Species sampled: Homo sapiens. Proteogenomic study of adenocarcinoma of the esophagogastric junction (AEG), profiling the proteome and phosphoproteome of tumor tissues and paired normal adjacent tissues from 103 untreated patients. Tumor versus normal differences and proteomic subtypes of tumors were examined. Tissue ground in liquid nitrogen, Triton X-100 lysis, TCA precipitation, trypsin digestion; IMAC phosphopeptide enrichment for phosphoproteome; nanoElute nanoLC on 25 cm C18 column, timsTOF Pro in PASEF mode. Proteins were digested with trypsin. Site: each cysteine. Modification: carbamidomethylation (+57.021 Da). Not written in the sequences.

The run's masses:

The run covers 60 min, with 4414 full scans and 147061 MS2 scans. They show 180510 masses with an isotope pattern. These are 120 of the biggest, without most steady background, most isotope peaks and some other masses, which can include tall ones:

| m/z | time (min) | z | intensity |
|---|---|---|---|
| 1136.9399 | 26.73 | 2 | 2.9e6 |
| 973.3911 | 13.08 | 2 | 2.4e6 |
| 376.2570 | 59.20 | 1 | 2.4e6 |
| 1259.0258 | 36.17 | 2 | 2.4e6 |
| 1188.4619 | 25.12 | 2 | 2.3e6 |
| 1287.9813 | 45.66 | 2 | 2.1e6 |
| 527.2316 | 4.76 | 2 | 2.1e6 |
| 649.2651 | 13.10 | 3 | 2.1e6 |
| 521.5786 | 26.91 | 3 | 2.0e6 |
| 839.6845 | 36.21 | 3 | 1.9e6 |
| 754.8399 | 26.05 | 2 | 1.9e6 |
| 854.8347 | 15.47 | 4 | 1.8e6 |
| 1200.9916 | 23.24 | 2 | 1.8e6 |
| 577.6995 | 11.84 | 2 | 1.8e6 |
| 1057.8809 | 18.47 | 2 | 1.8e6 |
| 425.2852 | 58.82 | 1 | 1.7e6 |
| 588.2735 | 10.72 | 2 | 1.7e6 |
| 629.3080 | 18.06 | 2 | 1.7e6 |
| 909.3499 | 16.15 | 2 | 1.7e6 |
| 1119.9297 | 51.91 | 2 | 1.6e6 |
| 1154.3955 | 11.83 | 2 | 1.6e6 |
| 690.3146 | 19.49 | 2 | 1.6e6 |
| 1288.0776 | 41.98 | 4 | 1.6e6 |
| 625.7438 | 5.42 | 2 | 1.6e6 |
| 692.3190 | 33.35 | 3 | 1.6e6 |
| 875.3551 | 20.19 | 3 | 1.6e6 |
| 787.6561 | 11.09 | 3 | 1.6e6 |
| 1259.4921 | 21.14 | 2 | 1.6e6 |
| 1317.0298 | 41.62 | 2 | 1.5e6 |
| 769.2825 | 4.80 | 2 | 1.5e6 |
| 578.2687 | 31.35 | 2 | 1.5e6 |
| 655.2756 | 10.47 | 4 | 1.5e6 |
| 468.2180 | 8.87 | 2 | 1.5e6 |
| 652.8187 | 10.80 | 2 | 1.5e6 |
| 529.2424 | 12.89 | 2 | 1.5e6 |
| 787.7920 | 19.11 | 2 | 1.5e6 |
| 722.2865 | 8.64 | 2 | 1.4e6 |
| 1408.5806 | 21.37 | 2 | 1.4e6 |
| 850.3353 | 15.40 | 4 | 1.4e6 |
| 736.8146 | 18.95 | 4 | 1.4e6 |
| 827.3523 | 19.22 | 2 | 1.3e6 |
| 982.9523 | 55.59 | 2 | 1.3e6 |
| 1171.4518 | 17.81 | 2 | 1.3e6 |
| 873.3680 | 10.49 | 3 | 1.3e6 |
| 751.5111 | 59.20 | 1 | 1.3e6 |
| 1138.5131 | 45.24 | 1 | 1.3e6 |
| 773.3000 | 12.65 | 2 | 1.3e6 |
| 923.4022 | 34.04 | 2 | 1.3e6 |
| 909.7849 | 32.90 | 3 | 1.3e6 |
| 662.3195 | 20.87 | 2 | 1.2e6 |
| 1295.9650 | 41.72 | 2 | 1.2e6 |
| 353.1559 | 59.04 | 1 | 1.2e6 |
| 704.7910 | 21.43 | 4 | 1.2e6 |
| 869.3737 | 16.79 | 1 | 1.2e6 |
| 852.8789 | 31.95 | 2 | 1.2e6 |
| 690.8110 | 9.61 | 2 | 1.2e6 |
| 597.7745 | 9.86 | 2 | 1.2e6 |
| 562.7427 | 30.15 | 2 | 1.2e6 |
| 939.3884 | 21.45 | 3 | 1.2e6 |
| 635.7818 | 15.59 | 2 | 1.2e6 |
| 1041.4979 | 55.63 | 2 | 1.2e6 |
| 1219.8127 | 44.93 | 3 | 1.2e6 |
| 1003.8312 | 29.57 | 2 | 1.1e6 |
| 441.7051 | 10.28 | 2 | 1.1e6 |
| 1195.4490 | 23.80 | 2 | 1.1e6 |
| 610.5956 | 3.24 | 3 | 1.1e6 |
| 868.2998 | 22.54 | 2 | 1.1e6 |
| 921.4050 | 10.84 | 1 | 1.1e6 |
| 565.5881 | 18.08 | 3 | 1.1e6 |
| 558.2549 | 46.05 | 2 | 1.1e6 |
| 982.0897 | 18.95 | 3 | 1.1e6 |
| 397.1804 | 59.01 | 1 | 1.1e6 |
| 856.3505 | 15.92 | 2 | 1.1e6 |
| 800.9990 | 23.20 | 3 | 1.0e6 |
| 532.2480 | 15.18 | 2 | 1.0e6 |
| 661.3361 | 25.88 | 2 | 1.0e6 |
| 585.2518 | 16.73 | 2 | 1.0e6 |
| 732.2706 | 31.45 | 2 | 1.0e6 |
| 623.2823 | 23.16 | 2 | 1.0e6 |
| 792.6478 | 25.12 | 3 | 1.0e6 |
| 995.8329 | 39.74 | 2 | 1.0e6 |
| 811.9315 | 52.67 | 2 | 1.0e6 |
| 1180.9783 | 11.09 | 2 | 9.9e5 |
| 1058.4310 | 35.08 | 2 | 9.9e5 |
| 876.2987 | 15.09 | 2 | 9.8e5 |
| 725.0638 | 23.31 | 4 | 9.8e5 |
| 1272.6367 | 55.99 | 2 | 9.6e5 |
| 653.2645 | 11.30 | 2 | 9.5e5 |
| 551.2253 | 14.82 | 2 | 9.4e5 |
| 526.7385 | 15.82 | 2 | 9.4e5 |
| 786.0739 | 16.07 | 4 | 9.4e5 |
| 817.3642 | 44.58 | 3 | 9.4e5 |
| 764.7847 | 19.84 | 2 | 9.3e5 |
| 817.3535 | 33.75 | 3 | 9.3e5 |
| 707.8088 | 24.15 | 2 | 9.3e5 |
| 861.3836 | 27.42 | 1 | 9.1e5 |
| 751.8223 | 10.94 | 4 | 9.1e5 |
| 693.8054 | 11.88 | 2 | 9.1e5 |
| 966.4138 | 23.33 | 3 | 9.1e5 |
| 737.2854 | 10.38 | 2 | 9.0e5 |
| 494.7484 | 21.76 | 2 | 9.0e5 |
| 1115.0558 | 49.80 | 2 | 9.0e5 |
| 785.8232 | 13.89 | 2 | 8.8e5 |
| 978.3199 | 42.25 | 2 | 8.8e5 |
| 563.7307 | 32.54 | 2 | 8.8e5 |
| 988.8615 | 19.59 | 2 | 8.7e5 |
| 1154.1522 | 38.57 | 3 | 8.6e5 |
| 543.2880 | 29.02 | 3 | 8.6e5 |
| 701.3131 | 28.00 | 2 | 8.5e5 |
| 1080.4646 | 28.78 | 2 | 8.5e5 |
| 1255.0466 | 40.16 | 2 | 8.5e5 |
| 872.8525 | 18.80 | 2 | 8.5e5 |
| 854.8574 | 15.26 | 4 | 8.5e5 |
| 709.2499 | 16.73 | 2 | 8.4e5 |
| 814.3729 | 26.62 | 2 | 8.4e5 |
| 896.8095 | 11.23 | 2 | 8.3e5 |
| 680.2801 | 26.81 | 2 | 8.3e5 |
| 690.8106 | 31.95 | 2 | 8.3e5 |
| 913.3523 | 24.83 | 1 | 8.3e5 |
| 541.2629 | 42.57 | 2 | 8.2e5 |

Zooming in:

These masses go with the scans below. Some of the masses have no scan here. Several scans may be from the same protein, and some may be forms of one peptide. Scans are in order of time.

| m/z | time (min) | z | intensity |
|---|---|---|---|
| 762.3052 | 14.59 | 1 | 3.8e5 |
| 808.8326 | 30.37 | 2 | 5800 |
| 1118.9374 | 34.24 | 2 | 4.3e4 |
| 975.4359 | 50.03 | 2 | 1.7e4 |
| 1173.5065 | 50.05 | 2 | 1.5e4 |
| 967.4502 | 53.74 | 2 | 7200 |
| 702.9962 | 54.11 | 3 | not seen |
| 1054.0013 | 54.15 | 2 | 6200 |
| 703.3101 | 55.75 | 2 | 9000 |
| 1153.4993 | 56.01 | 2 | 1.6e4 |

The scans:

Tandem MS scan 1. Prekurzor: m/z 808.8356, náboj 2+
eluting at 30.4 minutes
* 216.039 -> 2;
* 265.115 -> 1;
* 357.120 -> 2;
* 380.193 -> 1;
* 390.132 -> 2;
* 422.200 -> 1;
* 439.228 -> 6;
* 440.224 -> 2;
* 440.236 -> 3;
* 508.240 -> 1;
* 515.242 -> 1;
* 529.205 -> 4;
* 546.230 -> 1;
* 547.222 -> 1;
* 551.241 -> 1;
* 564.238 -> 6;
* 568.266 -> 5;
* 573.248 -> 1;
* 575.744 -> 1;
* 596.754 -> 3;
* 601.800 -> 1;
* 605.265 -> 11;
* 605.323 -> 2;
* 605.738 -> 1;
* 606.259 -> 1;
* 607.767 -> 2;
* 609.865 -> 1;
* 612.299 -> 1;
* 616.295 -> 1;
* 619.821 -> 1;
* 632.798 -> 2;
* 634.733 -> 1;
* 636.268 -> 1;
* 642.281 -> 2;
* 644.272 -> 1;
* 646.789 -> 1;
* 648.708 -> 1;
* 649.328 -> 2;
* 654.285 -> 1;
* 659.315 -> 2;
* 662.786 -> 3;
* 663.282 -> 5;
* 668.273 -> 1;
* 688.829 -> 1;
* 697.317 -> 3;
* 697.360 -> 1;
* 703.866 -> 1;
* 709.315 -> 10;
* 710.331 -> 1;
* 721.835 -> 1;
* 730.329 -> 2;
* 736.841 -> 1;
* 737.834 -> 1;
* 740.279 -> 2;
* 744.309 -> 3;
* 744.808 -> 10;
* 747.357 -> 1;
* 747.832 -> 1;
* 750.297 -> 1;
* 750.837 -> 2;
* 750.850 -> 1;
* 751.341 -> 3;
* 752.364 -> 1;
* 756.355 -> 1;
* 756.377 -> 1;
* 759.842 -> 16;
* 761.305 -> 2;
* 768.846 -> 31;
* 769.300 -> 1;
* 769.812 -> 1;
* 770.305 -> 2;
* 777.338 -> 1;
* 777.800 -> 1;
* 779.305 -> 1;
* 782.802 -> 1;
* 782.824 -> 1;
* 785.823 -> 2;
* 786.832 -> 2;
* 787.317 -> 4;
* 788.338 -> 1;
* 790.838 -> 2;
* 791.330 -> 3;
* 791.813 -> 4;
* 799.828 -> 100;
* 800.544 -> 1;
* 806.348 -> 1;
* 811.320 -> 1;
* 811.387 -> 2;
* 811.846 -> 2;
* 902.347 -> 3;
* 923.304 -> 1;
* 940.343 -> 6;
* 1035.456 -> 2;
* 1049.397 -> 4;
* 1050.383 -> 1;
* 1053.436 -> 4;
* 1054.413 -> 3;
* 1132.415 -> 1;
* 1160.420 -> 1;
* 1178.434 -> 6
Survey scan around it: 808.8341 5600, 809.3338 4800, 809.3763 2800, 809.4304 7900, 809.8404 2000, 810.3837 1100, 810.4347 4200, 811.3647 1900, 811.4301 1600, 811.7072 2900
Suggested sequence: EYDRLY[Phospho]EEYTR
ID confidence: almost certain
Explained peaks:
ion	m/z
immonium Y(ph)	216.039
a2	265.115
internal LY[Phospho]	357.120
b3-18	390.132
y3-17	422.200
y3	439.228
b4-18	546.230
b4-17	547.222
y4-17	551.241
b4	564.238
y4	568.266
y8-17^2+	596.754
y8^2+	605.265
b5-18	659.315
y9^2+	662.786
y9^2+ 13C	663.282
y5	697.317
y10^2+	744.309
prec-98^2+	759.842
prec-18^2+	799.828
b6-18	902.347
y6-17	923.304
y6	940.343
b7	1049.397
y7	1053.436
b8-18	1160.420
b8	1178.434

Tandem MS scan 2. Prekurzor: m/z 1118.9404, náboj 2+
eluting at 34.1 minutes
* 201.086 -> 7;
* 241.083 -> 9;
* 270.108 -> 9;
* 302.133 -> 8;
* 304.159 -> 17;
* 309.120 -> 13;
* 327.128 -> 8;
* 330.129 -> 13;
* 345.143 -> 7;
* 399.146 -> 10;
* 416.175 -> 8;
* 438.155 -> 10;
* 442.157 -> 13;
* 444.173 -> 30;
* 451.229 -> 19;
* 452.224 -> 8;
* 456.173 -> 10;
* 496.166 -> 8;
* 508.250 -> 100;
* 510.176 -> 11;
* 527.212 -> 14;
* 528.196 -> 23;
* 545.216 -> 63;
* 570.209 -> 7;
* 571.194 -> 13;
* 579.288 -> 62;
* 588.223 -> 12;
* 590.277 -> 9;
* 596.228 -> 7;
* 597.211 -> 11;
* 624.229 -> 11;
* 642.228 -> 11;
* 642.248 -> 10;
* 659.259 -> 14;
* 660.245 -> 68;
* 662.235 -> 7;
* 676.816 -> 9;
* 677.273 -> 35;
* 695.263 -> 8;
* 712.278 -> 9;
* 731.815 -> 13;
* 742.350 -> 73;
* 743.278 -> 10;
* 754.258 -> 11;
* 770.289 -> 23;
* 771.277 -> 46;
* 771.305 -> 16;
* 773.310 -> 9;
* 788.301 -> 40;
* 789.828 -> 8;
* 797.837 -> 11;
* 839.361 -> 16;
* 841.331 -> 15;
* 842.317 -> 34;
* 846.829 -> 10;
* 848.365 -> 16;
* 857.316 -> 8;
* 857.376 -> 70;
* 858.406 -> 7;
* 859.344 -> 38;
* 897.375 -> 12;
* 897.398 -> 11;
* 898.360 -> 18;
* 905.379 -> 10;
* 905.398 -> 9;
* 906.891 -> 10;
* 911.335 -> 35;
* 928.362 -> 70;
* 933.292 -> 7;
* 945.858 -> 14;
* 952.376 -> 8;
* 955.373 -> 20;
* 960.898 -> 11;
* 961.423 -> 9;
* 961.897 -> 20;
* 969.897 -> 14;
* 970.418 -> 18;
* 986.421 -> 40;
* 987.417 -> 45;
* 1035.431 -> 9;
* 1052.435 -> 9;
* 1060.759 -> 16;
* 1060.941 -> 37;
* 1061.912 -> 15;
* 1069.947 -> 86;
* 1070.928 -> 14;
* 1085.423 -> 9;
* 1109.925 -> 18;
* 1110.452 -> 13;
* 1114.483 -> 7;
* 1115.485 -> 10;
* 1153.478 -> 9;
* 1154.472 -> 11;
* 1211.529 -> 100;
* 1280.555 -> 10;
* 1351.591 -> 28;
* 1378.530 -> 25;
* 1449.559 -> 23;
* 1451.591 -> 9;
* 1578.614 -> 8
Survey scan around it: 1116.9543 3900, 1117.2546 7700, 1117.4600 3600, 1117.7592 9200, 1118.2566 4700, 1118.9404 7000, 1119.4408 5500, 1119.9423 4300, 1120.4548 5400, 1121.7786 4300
Suggested sequence: AEENTDQAS[Phospho]PQEDYAGFER
ID confidence: almost certain
Explained peaks:
ion	m/z
b2	201.086
a3	302.133
y2	304.159
b3	330.129
a4	416.175
b4	444.173
y3	451.229
y4	508.250
b5-18	527.212
b5-17	528.196
b5	545.216
y5	579.288
b6-18	642.228
b6	660.245
y6	742.350
b7-18	770.289
b7-17	771.277
b7	788.301
y14-98^2+	797.837
y7-18	839.361
b8-18	841.331
b8-17	842.317
y14^2+	846.829
y15-98^2+	848.365
y7	857.376
b8	859.344
y16-98^2+	905.379
b9-98	928.362
y16-17^2+	945.858
y17-98^2+	969.897
y8	986.421
y8 13C	987.417
prec-98^2+	1069.947
prec-18^2+	1109.925
y9	1114.483
b11-98	1153.478
b11-98 13C	1154.472
y10	1211.529
y11-98	1280.555
y12-98	1351.591
y11	1378.530
y12	1449.559

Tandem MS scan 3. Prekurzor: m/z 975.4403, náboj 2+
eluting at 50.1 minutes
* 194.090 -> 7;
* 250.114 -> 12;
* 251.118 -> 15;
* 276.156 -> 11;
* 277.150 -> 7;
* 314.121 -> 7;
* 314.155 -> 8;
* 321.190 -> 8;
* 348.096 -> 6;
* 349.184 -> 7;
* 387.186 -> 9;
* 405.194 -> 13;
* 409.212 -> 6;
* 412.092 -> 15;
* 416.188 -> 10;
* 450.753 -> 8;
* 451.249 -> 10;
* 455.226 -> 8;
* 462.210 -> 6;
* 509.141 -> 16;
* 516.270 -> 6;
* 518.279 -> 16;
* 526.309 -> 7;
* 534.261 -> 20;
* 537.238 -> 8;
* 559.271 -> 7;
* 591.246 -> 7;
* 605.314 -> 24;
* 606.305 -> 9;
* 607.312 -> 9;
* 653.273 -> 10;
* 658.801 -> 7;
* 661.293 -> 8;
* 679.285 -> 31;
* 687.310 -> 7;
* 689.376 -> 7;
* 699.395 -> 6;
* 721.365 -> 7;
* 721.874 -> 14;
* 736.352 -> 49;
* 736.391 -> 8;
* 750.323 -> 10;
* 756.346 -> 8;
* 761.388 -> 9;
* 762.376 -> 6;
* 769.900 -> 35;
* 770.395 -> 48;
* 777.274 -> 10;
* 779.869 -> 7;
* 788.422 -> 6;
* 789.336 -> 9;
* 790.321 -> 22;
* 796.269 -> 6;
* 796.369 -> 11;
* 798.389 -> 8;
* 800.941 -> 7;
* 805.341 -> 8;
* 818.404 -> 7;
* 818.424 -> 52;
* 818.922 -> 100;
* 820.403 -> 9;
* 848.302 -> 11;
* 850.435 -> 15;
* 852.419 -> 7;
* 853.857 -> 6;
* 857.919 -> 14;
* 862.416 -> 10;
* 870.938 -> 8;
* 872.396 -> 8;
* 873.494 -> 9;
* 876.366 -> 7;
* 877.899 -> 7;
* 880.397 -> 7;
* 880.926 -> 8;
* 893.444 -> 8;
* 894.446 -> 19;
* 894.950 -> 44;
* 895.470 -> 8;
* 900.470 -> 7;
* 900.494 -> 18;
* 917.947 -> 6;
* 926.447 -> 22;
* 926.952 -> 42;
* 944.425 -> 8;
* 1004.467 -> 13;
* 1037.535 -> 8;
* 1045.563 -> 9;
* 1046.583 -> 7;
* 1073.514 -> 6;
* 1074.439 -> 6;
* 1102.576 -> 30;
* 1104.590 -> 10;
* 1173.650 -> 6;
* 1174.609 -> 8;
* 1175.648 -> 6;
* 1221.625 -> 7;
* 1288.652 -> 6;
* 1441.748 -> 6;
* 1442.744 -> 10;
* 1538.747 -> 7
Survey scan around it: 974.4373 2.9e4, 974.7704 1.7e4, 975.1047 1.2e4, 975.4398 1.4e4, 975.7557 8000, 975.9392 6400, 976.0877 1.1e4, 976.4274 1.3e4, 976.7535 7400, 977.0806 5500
Suggested sequence: M[Oxidation]S[Phospho]PPPGNAGPVIMSIEEK
ID confidence: almost certain
Explained peaks:
ion	m/z
y2	276.156
b3-98	314.121
b3-64	348.096
y3-18	387.186
y3	405.194
b3	412.092
b4	509.141
y4	518.279
y5	605.314
b7-98	679.285
y14^2+	721.365
y6	736.352
b8-98	750.323
y15-17^2+	761.388
y15^2+	769.900
y15^2+ 13C	770.395
b7	777.274
y16^2+	818.424
y16^2+ 13C	818.922
b8	848.302
prec-98^2+	926.447
prec-98^2+ 13C	926.952
y9	1045.563
y10	1102.576
y14	1441.748
y14 13C	1442.744

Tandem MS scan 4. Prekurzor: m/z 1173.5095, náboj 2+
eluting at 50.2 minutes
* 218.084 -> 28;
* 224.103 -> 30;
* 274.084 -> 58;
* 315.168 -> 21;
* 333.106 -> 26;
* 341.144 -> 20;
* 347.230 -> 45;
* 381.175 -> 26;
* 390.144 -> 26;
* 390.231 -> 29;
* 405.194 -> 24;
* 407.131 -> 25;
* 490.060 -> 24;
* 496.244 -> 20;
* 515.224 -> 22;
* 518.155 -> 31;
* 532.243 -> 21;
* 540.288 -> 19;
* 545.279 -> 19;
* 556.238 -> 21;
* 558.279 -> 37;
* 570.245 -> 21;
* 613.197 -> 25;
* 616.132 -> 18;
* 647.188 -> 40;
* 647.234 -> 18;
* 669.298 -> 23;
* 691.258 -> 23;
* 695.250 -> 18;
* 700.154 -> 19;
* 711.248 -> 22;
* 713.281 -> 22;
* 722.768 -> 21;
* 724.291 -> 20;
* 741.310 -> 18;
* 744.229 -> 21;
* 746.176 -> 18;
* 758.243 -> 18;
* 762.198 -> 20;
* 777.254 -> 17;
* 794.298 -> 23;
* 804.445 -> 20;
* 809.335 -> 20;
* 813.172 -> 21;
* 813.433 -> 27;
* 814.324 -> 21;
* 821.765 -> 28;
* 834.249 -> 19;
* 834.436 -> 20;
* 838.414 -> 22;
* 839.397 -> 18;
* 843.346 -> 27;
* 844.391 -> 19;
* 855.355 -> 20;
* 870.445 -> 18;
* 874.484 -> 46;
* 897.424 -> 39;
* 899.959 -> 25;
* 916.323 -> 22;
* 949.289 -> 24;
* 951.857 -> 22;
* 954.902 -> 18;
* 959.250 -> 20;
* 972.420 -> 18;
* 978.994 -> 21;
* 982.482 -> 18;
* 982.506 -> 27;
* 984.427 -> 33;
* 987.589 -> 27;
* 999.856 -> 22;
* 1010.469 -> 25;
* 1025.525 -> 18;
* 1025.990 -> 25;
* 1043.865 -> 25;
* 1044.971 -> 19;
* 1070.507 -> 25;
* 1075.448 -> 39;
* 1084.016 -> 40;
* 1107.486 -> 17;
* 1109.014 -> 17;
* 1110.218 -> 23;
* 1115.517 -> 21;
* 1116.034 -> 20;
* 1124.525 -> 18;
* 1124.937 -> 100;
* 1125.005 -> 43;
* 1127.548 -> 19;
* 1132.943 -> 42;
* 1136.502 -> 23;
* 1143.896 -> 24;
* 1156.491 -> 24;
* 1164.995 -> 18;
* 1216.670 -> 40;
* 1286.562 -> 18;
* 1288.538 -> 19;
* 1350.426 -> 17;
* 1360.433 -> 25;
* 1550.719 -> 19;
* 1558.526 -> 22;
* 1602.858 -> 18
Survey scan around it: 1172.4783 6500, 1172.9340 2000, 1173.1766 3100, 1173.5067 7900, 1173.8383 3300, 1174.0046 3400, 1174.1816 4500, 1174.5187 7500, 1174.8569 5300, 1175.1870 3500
Suggested sequence: M[Oxidation]S[Phospho]GEDEQQEQTIAEDLVVTK
ID confidence: more likely than not
Explained peaks:
ion	m/z
b3-98	274.084
y3	347.230
b5-98	518.155
b5	616.132
b6-98	647.188
y8	874.484
y9	987.589
prec-98^2+	1124.525
prec-17^2+	1164.995
y11	1216.670

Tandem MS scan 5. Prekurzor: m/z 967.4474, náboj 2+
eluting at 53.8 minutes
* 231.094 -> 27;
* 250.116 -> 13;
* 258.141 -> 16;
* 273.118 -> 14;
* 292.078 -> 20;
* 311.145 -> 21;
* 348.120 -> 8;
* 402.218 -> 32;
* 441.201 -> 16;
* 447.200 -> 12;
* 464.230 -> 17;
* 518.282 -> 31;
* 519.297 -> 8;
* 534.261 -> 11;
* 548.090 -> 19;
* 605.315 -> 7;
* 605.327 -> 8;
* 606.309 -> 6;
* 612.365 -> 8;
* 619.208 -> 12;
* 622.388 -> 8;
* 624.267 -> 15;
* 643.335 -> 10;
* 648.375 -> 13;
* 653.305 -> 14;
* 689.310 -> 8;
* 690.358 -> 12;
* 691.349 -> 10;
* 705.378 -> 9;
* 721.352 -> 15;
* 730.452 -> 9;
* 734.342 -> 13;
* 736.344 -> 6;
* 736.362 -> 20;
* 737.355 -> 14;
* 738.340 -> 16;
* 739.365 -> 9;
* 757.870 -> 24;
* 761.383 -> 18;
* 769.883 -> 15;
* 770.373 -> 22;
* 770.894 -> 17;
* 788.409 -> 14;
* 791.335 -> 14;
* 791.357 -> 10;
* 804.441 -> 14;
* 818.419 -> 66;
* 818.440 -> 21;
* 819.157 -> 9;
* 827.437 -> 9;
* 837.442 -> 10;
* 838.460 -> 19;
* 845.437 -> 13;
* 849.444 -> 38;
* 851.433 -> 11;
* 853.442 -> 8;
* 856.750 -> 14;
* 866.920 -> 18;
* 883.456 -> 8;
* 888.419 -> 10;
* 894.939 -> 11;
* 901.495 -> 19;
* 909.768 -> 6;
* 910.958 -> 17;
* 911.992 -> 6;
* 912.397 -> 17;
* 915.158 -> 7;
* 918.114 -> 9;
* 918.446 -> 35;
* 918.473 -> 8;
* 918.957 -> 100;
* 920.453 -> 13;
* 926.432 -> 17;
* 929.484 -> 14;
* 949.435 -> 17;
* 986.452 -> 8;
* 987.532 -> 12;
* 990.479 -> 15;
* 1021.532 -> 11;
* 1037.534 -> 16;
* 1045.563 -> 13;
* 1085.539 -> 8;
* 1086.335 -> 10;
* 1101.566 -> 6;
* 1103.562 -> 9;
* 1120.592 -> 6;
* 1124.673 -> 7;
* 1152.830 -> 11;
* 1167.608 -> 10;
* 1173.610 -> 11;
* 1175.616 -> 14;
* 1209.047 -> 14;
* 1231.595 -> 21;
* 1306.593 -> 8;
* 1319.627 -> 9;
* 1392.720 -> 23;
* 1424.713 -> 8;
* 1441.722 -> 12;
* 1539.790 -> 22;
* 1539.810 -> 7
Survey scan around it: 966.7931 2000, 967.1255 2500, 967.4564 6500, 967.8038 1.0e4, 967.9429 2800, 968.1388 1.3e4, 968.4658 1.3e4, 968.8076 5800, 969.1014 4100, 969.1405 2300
Relative to scan 3, this peptide measures about 15.99 Da lighter. The peaks in common include that scan's y4, y5, y6, y9, y14, y15^2+ and y16^2+.
Suggested sequence: MS[Phospho]PPPGNAGPVIMSIEEK
ID confidence: almost certain
Explained peaks:
ion	m/z
y2-18	258.141
y4	518.282
y5	605.315
b8-98	734.342
y6	736.362
y15-17^2+	761.383
y15^2+	769.883
b9-98	791.357
y16^2+	818.419
y7	849.444
b10-98	888.419
prec-98^2+	918.446
y9	1045.563
y10-17	1085.539
y11	1173.610
b13-98	1231.595
y14-17	1424.713
y14	1441.722

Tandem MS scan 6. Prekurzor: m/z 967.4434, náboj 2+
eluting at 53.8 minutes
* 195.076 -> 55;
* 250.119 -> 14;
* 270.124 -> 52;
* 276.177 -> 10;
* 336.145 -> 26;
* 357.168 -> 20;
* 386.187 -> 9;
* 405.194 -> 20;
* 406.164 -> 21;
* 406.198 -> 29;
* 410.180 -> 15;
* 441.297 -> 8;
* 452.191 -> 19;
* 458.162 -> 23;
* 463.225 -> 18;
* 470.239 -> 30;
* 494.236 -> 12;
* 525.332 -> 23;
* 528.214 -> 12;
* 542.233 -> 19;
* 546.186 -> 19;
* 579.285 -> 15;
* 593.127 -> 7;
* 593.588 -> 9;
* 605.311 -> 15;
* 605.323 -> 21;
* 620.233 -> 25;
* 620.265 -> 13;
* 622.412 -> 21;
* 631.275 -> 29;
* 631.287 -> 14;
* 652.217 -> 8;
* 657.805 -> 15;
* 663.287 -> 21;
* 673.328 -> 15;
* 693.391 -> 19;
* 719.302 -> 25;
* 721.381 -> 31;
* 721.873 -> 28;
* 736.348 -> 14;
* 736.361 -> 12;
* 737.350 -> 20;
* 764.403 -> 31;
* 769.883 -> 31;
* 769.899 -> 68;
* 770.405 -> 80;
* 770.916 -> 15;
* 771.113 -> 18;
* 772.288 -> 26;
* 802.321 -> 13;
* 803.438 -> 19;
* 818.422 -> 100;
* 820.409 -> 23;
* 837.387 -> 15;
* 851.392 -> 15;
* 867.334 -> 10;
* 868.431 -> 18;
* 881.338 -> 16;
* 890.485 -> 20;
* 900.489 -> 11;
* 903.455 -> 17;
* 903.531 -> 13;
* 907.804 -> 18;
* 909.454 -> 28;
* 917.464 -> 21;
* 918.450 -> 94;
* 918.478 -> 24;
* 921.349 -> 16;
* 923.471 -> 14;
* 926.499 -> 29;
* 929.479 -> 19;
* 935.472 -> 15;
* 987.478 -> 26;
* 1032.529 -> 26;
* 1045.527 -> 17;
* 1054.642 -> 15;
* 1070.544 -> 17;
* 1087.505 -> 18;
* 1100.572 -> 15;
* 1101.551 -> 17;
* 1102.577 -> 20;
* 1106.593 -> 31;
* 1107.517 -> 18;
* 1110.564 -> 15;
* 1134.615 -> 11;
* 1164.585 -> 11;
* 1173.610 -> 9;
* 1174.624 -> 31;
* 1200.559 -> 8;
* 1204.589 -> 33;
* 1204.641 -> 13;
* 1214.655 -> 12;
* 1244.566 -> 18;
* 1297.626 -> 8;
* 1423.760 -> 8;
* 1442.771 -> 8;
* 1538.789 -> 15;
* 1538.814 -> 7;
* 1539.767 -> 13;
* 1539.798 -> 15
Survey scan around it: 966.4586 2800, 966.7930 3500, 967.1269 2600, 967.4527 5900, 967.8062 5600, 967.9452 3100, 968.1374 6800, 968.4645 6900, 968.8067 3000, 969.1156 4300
The same precursor as scan 5 and at about the same time. Recurring here: scan 5's y5, y6, y11, y15^2+ and y16^2+.
Suggested sequence: MS[Phospho]PPPGNAGPVIMSIEEK
ID confidence: almost certain
Explained peaks:
ion	m/z
y3	405.194
internal PPPGN	463.225
internal PPGNAG	494.236
y5	605.311
b7-98	663.287
y14^2+	721.381
y6	736.348
y15^2+	769.899
y15^2+ 13C	770.405
y16^2+	818.422
prec-98^2+	918.450
b11-98	987.478
b12-98	1100.572
y10	1102.577
y11	1173.610
y15	1538.789
y15 13C	1539.798

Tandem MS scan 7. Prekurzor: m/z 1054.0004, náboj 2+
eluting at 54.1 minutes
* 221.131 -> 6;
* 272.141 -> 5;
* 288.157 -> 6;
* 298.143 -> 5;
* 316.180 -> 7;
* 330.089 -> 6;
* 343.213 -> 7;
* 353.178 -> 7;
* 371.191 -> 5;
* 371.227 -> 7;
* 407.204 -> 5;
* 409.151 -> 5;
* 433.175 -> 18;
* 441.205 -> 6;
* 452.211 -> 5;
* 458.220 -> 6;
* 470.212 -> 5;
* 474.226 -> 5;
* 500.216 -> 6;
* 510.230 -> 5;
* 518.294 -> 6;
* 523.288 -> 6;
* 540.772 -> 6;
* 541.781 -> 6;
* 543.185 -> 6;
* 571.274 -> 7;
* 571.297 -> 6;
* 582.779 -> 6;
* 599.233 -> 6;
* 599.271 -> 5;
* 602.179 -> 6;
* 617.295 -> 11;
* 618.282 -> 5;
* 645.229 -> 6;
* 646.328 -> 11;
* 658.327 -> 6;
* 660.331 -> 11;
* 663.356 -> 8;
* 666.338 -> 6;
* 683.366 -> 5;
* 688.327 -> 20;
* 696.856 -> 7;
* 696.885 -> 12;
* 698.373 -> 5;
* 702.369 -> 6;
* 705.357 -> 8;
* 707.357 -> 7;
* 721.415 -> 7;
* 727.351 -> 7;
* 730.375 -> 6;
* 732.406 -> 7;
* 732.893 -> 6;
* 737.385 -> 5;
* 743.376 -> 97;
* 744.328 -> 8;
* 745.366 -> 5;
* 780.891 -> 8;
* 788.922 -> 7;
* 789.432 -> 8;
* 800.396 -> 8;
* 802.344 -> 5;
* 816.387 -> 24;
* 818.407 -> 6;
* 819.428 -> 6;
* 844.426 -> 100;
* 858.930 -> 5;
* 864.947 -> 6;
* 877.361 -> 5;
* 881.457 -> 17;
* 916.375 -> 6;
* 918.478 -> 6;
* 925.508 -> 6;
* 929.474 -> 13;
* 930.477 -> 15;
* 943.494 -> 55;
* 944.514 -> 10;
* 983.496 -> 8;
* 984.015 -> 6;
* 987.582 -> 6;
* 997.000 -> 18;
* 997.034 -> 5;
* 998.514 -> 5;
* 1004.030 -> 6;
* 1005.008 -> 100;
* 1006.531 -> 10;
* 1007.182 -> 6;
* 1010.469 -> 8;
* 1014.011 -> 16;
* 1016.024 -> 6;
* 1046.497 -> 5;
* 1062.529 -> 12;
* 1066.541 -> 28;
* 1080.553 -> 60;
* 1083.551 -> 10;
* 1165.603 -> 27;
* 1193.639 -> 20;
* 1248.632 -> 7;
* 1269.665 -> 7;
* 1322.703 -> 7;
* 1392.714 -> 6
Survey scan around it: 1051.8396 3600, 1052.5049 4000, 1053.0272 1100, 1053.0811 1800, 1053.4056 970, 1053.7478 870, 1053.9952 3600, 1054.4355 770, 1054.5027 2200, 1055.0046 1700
Suggested sequence: T[Phospho]FSDLAAQLHVTPGSAQQR
ID confidence: highly likely
Alternative assignments: TFS[Phospho]DLAAQLHVTPGSAQQR, less likely
The fragments leave the site open.
Explained peaks (first sequence):
ion	m/z
internal DLAA	371.191
b4-98	433.175
y10^2+	540.772
y5-18	571.297
b6-98	617.295
y6	646.328
b7-98	688.327
y7	743.376
y15^2+	788.922
b8-98	816.387
y8	844.426
y17-17^2+	881.457
b9-98	929.474
b9-98 13C	930.477
y9	943.494
prec-98^2+	1005.008
y10-18	1062.529
b10-98	1066.541
y10	1080.553
b11-98	1165.603
y11	1193.639
y13	1392.714

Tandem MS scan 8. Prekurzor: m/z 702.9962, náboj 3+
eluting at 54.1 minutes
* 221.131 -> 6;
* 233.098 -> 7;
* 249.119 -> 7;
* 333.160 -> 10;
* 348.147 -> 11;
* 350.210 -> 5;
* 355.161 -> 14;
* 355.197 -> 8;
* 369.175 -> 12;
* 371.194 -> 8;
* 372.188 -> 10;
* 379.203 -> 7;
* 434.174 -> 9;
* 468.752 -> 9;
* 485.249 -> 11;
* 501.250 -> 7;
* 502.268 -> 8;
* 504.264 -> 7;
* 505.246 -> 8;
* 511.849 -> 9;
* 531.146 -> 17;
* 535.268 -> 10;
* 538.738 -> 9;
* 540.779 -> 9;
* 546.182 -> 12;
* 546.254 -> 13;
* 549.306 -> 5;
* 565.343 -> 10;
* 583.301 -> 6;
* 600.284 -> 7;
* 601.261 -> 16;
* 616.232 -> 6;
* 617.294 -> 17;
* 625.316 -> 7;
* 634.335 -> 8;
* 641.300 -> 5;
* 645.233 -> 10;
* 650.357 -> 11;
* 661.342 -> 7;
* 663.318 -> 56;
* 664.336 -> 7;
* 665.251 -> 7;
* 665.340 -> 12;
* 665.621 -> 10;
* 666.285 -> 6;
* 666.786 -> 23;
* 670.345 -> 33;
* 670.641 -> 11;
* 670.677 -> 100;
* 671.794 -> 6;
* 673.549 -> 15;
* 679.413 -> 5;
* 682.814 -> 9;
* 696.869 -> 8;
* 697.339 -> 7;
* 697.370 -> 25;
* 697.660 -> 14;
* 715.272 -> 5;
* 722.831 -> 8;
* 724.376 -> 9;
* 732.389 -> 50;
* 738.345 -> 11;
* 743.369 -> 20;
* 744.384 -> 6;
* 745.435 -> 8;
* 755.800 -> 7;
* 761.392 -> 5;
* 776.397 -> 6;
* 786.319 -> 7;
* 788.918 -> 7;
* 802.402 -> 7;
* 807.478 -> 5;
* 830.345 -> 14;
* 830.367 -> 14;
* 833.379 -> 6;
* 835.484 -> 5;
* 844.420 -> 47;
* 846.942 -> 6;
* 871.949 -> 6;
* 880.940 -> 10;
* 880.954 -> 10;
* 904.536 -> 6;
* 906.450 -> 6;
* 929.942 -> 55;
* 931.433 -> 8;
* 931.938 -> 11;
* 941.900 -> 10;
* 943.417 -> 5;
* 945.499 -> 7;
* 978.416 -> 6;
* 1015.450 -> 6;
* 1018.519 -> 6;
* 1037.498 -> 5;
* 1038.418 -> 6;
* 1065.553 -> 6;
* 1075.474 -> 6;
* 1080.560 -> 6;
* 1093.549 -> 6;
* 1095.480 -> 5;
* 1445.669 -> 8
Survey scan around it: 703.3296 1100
The same neutral mass as scan 7, in a different charge state and at about the same time. A modification may sit on another residue here, which would move the fragments between the two sites. Recurring here: that scan's y7, y8, y10, y10^2+ and y15^2+.
Suggested sequence: TFS[Phospho]DLAAQLHVTPGSAQQR
ID confidence: almost certain
Explained peaks:
ion	m/z
a2	221.131
b2	249.119
internal VTPG	355.197
internal DLAA	371.194
y7^2+	372.188
y4-17	485.249
y4	502.268
b4	531.146
y10^2+	540.779
b5-98	546.254
b11-98^2+	583.301
b6-98	617.294
y12^2+	661.342
prec-98^3+	670.345
b12^2+	682.814
y13^2+	696.869
prec-17^3+	697.339
b6	715.272
b13-17^2+	722.831
y14^2+	732.389
y7	743.369
b7	786.319
y15^2+	788.918
b16-17^2+	830.367
y8	844.420
y17-98^2+	880.954
y17^2+	929.942
y10	1080.560

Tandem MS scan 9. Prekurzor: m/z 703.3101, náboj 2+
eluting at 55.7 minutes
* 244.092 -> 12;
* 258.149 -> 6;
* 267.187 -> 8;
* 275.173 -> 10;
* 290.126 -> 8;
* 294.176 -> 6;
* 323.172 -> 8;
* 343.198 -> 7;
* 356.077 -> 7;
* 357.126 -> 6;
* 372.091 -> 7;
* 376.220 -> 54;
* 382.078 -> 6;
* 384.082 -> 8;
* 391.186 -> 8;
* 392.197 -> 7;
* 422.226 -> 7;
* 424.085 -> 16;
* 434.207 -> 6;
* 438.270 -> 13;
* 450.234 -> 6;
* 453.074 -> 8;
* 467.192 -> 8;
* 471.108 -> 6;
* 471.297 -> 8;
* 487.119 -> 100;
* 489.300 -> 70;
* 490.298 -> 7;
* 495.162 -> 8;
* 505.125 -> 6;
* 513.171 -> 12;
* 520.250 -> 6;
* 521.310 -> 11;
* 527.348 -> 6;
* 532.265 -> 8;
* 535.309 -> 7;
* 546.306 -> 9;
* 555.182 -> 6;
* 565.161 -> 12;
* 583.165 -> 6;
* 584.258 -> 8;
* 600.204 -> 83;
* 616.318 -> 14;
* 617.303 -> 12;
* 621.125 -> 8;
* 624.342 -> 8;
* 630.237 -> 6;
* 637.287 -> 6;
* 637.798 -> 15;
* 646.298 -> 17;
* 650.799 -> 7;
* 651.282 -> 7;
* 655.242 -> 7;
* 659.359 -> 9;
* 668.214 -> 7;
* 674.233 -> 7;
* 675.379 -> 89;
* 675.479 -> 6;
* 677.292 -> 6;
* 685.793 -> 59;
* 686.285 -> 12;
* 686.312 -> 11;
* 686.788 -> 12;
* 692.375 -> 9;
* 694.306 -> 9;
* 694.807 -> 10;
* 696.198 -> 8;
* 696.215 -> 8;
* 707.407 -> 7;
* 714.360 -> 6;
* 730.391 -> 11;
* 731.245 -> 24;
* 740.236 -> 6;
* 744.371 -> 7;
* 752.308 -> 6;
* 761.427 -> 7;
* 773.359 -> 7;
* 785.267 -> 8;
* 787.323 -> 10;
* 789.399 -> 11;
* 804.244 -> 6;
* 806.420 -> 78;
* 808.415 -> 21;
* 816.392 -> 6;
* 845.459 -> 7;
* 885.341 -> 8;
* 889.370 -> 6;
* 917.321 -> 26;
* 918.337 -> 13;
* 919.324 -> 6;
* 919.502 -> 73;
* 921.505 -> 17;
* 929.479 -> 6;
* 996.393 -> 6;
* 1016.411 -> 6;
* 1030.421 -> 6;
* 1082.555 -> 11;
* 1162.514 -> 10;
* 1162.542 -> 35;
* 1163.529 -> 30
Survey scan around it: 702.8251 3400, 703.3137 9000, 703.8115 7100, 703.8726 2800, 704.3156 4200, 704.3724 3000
Suggested sequence: DQY[Phospho]LMWLTQK
ID confidence: almost certain
Explained peaks:
ion	m/z
b2	244.092
y2	275.173
internal LTQ	343.198
internal QY[Phospho]	372.091
y3	376.220
y4-18	471.297
b3	487.119
y4	489.300
b4	600.204
y9-17^2+	637.287
y5	675.379
prec-18^2+	694.306
prec-17^2+	694.807
b5	731.245
y6-17	789.399
y6	806.420
b6	917.321
y7	919.502
y8	1162.542

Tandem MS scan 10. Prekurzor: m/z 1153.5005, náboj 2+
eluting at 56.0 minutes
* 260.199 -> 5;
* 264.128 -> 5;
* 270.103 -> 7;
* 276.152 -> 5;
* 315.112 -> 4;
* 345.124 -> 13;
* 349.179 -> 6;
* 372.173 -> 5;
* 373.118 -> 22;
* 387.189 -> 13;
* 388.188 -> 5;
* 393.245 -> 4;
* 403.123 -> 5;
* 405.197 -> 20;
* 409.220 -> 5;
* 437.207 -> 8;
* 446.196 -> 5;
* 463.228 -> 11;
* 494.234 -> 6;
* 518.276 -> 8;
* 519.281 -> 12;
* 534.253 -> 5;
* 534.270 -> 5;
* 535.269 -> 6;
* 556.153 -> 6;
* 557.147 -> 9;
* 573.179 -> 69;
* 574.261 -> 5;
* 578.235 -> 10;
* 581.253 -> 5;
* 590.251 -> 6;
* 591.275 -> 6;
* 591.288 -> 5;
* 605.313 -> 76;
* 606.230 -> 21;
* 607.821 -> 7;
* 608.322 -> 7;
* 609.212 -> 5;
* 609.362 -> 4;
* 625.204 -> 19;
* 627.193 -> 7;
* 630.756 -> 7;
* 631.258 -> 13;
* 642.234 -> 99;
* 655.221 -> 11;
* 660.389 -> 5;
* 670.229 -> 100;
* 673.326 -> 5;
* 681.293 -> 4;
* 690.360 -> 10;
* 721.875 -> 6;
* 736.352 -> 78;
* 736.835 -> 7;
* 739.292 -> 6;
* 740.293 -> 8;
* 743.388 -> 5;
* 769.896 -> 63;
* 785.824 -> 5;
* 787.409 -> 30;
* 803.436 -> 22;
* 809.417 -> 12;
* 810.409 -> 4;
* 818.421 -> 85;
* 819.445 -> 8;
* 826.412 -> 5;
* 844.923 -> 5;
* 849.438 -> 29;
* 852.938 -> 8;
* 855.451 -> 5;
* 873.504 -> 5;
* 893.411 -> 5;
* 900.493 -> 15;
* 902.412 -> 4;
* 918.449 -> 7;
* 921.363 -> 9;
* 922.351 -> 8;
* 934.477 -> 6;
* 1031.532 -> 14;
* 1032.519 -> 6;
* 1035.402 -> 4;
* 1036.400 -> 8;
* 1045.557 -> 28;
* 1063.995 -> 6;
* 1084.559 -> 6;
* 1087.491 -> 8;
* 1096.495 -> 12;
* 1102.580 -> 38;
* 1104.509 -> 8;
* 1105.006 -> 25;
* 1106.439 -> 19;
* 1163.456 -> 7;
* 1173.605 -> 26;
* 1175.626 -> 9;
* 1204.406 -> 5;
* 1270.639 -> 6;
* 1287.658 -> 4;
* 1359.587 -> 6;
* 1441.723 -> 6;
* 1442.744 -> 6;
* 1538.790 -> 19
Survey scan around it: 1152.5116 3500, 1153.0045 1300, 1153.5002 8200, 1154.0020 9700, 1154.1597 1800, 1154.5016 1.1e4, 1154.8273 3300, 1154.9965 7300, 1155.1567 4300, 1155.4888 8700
Compared with scan 3, the neutral mass is about 356.12 Da heavier. Recurring here: scan 3's y4, y5, y6, y9, y10, y14, y15^2+ and y16^2+. Moved by the same mass: scan 3's b8 to 1204.406 (b11 here).
Suggested sequence: [Gln->pyro-Glu]-QM[Oxidation]NMS[Phospho]PPPGNAGPVIMSIEEK
ID confidence: almost certain
Explained peaks:
ion	m/z
y2	276.152
a3	345.124
internal IEE	372.173
b3	373.118
y3-18	387.189
y3	405.197
internal PPPGN	463.228
internal PPGNAG	494.234
y4	518.276
b5-98	573.179
y5	605.313
b6-98	670.229
y6	736.352
y15^2+	769.896
y16-18^2+	809.417
y16^2+	818.421
y7	849.438
y17-98^2+	852.938
y17-17^2+	893.411
y18-98^2+	918.449
b9-98	921.363
b10-98	1035.402
y9	1045.557
y10-18	1084.559
y10	1102.580
prec-98^2+	1104.509
b11-98	1106.439
b12-98	1163.456
y11	1173.605
b11	1204.406
y12-17	1270.639
y12	1287.658
b14-98	1359.587
y14	1441.723
y15	1538.790

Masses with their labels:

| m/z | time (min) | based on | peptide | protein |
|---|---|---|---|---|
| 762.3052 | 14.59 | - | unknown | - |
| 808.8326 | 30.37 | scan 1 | EYDRLY[Phospho]EEYTR | PIK3R1 (or a close relative) |
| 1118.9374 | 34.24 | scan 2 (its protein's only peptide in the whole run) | AEENTDQAS[Phospho]PQEDYAGFER | MDN1 (rests on one peptide) |
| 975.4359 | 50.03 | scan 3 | M[Oxidation]S[Phospho]PPPGNAGPVIMSIEEK | BCL2L2 (or a close relative) |
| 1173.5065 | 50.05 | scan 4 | M[Oxidation]S[Phospho]GEDEQQEQTIAEDLVVTK (uncertain) | PA2G4, if the peptide is right |
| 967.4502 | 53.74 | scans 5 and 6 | MS[Phospho]PPPGNAGPVIMSIEEK | BCL2L2 (or a close relative) |
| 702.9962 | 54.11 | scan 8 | TFS[Phospho]DLAAQLHVTPGSAQQR | BCL2L2 (or a close relative) |
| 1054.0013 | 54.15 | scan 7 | T[Phospho]FSDLAAQLHVTPGSAQQR (site uncertain) | BCL2L2 (or a close relative) |
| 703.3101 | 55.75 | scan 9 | DQY[Phospho]LMWLTQK | PIK3R1 |
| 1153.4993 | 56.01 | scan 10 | [Gln->pyro-Glu]-QM[Oxidation]NMS[Phospho]PPPGNAGPVIMSIEEK | BCL2L2 (or a close relative) |

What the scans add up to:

- Scans 1 and 9: 2 peptides of Phosphatidylinositol 3-kinase regulatory subunit alpha (PIK3R1, P27986). These scans cover residues 462-472 and 578-587 of its 724 residues. 1 of the peptides could also come from a close relative.
- Scans 3, 5, 6, 7, 8 and 10: 3 peptides of Isoform 3 of Bcl-2-like protein 2 (BCL2L2, Q92843-2). These scans cover residues 60-78 and 173-193 of its 333 residues. Each could also come from a close relative.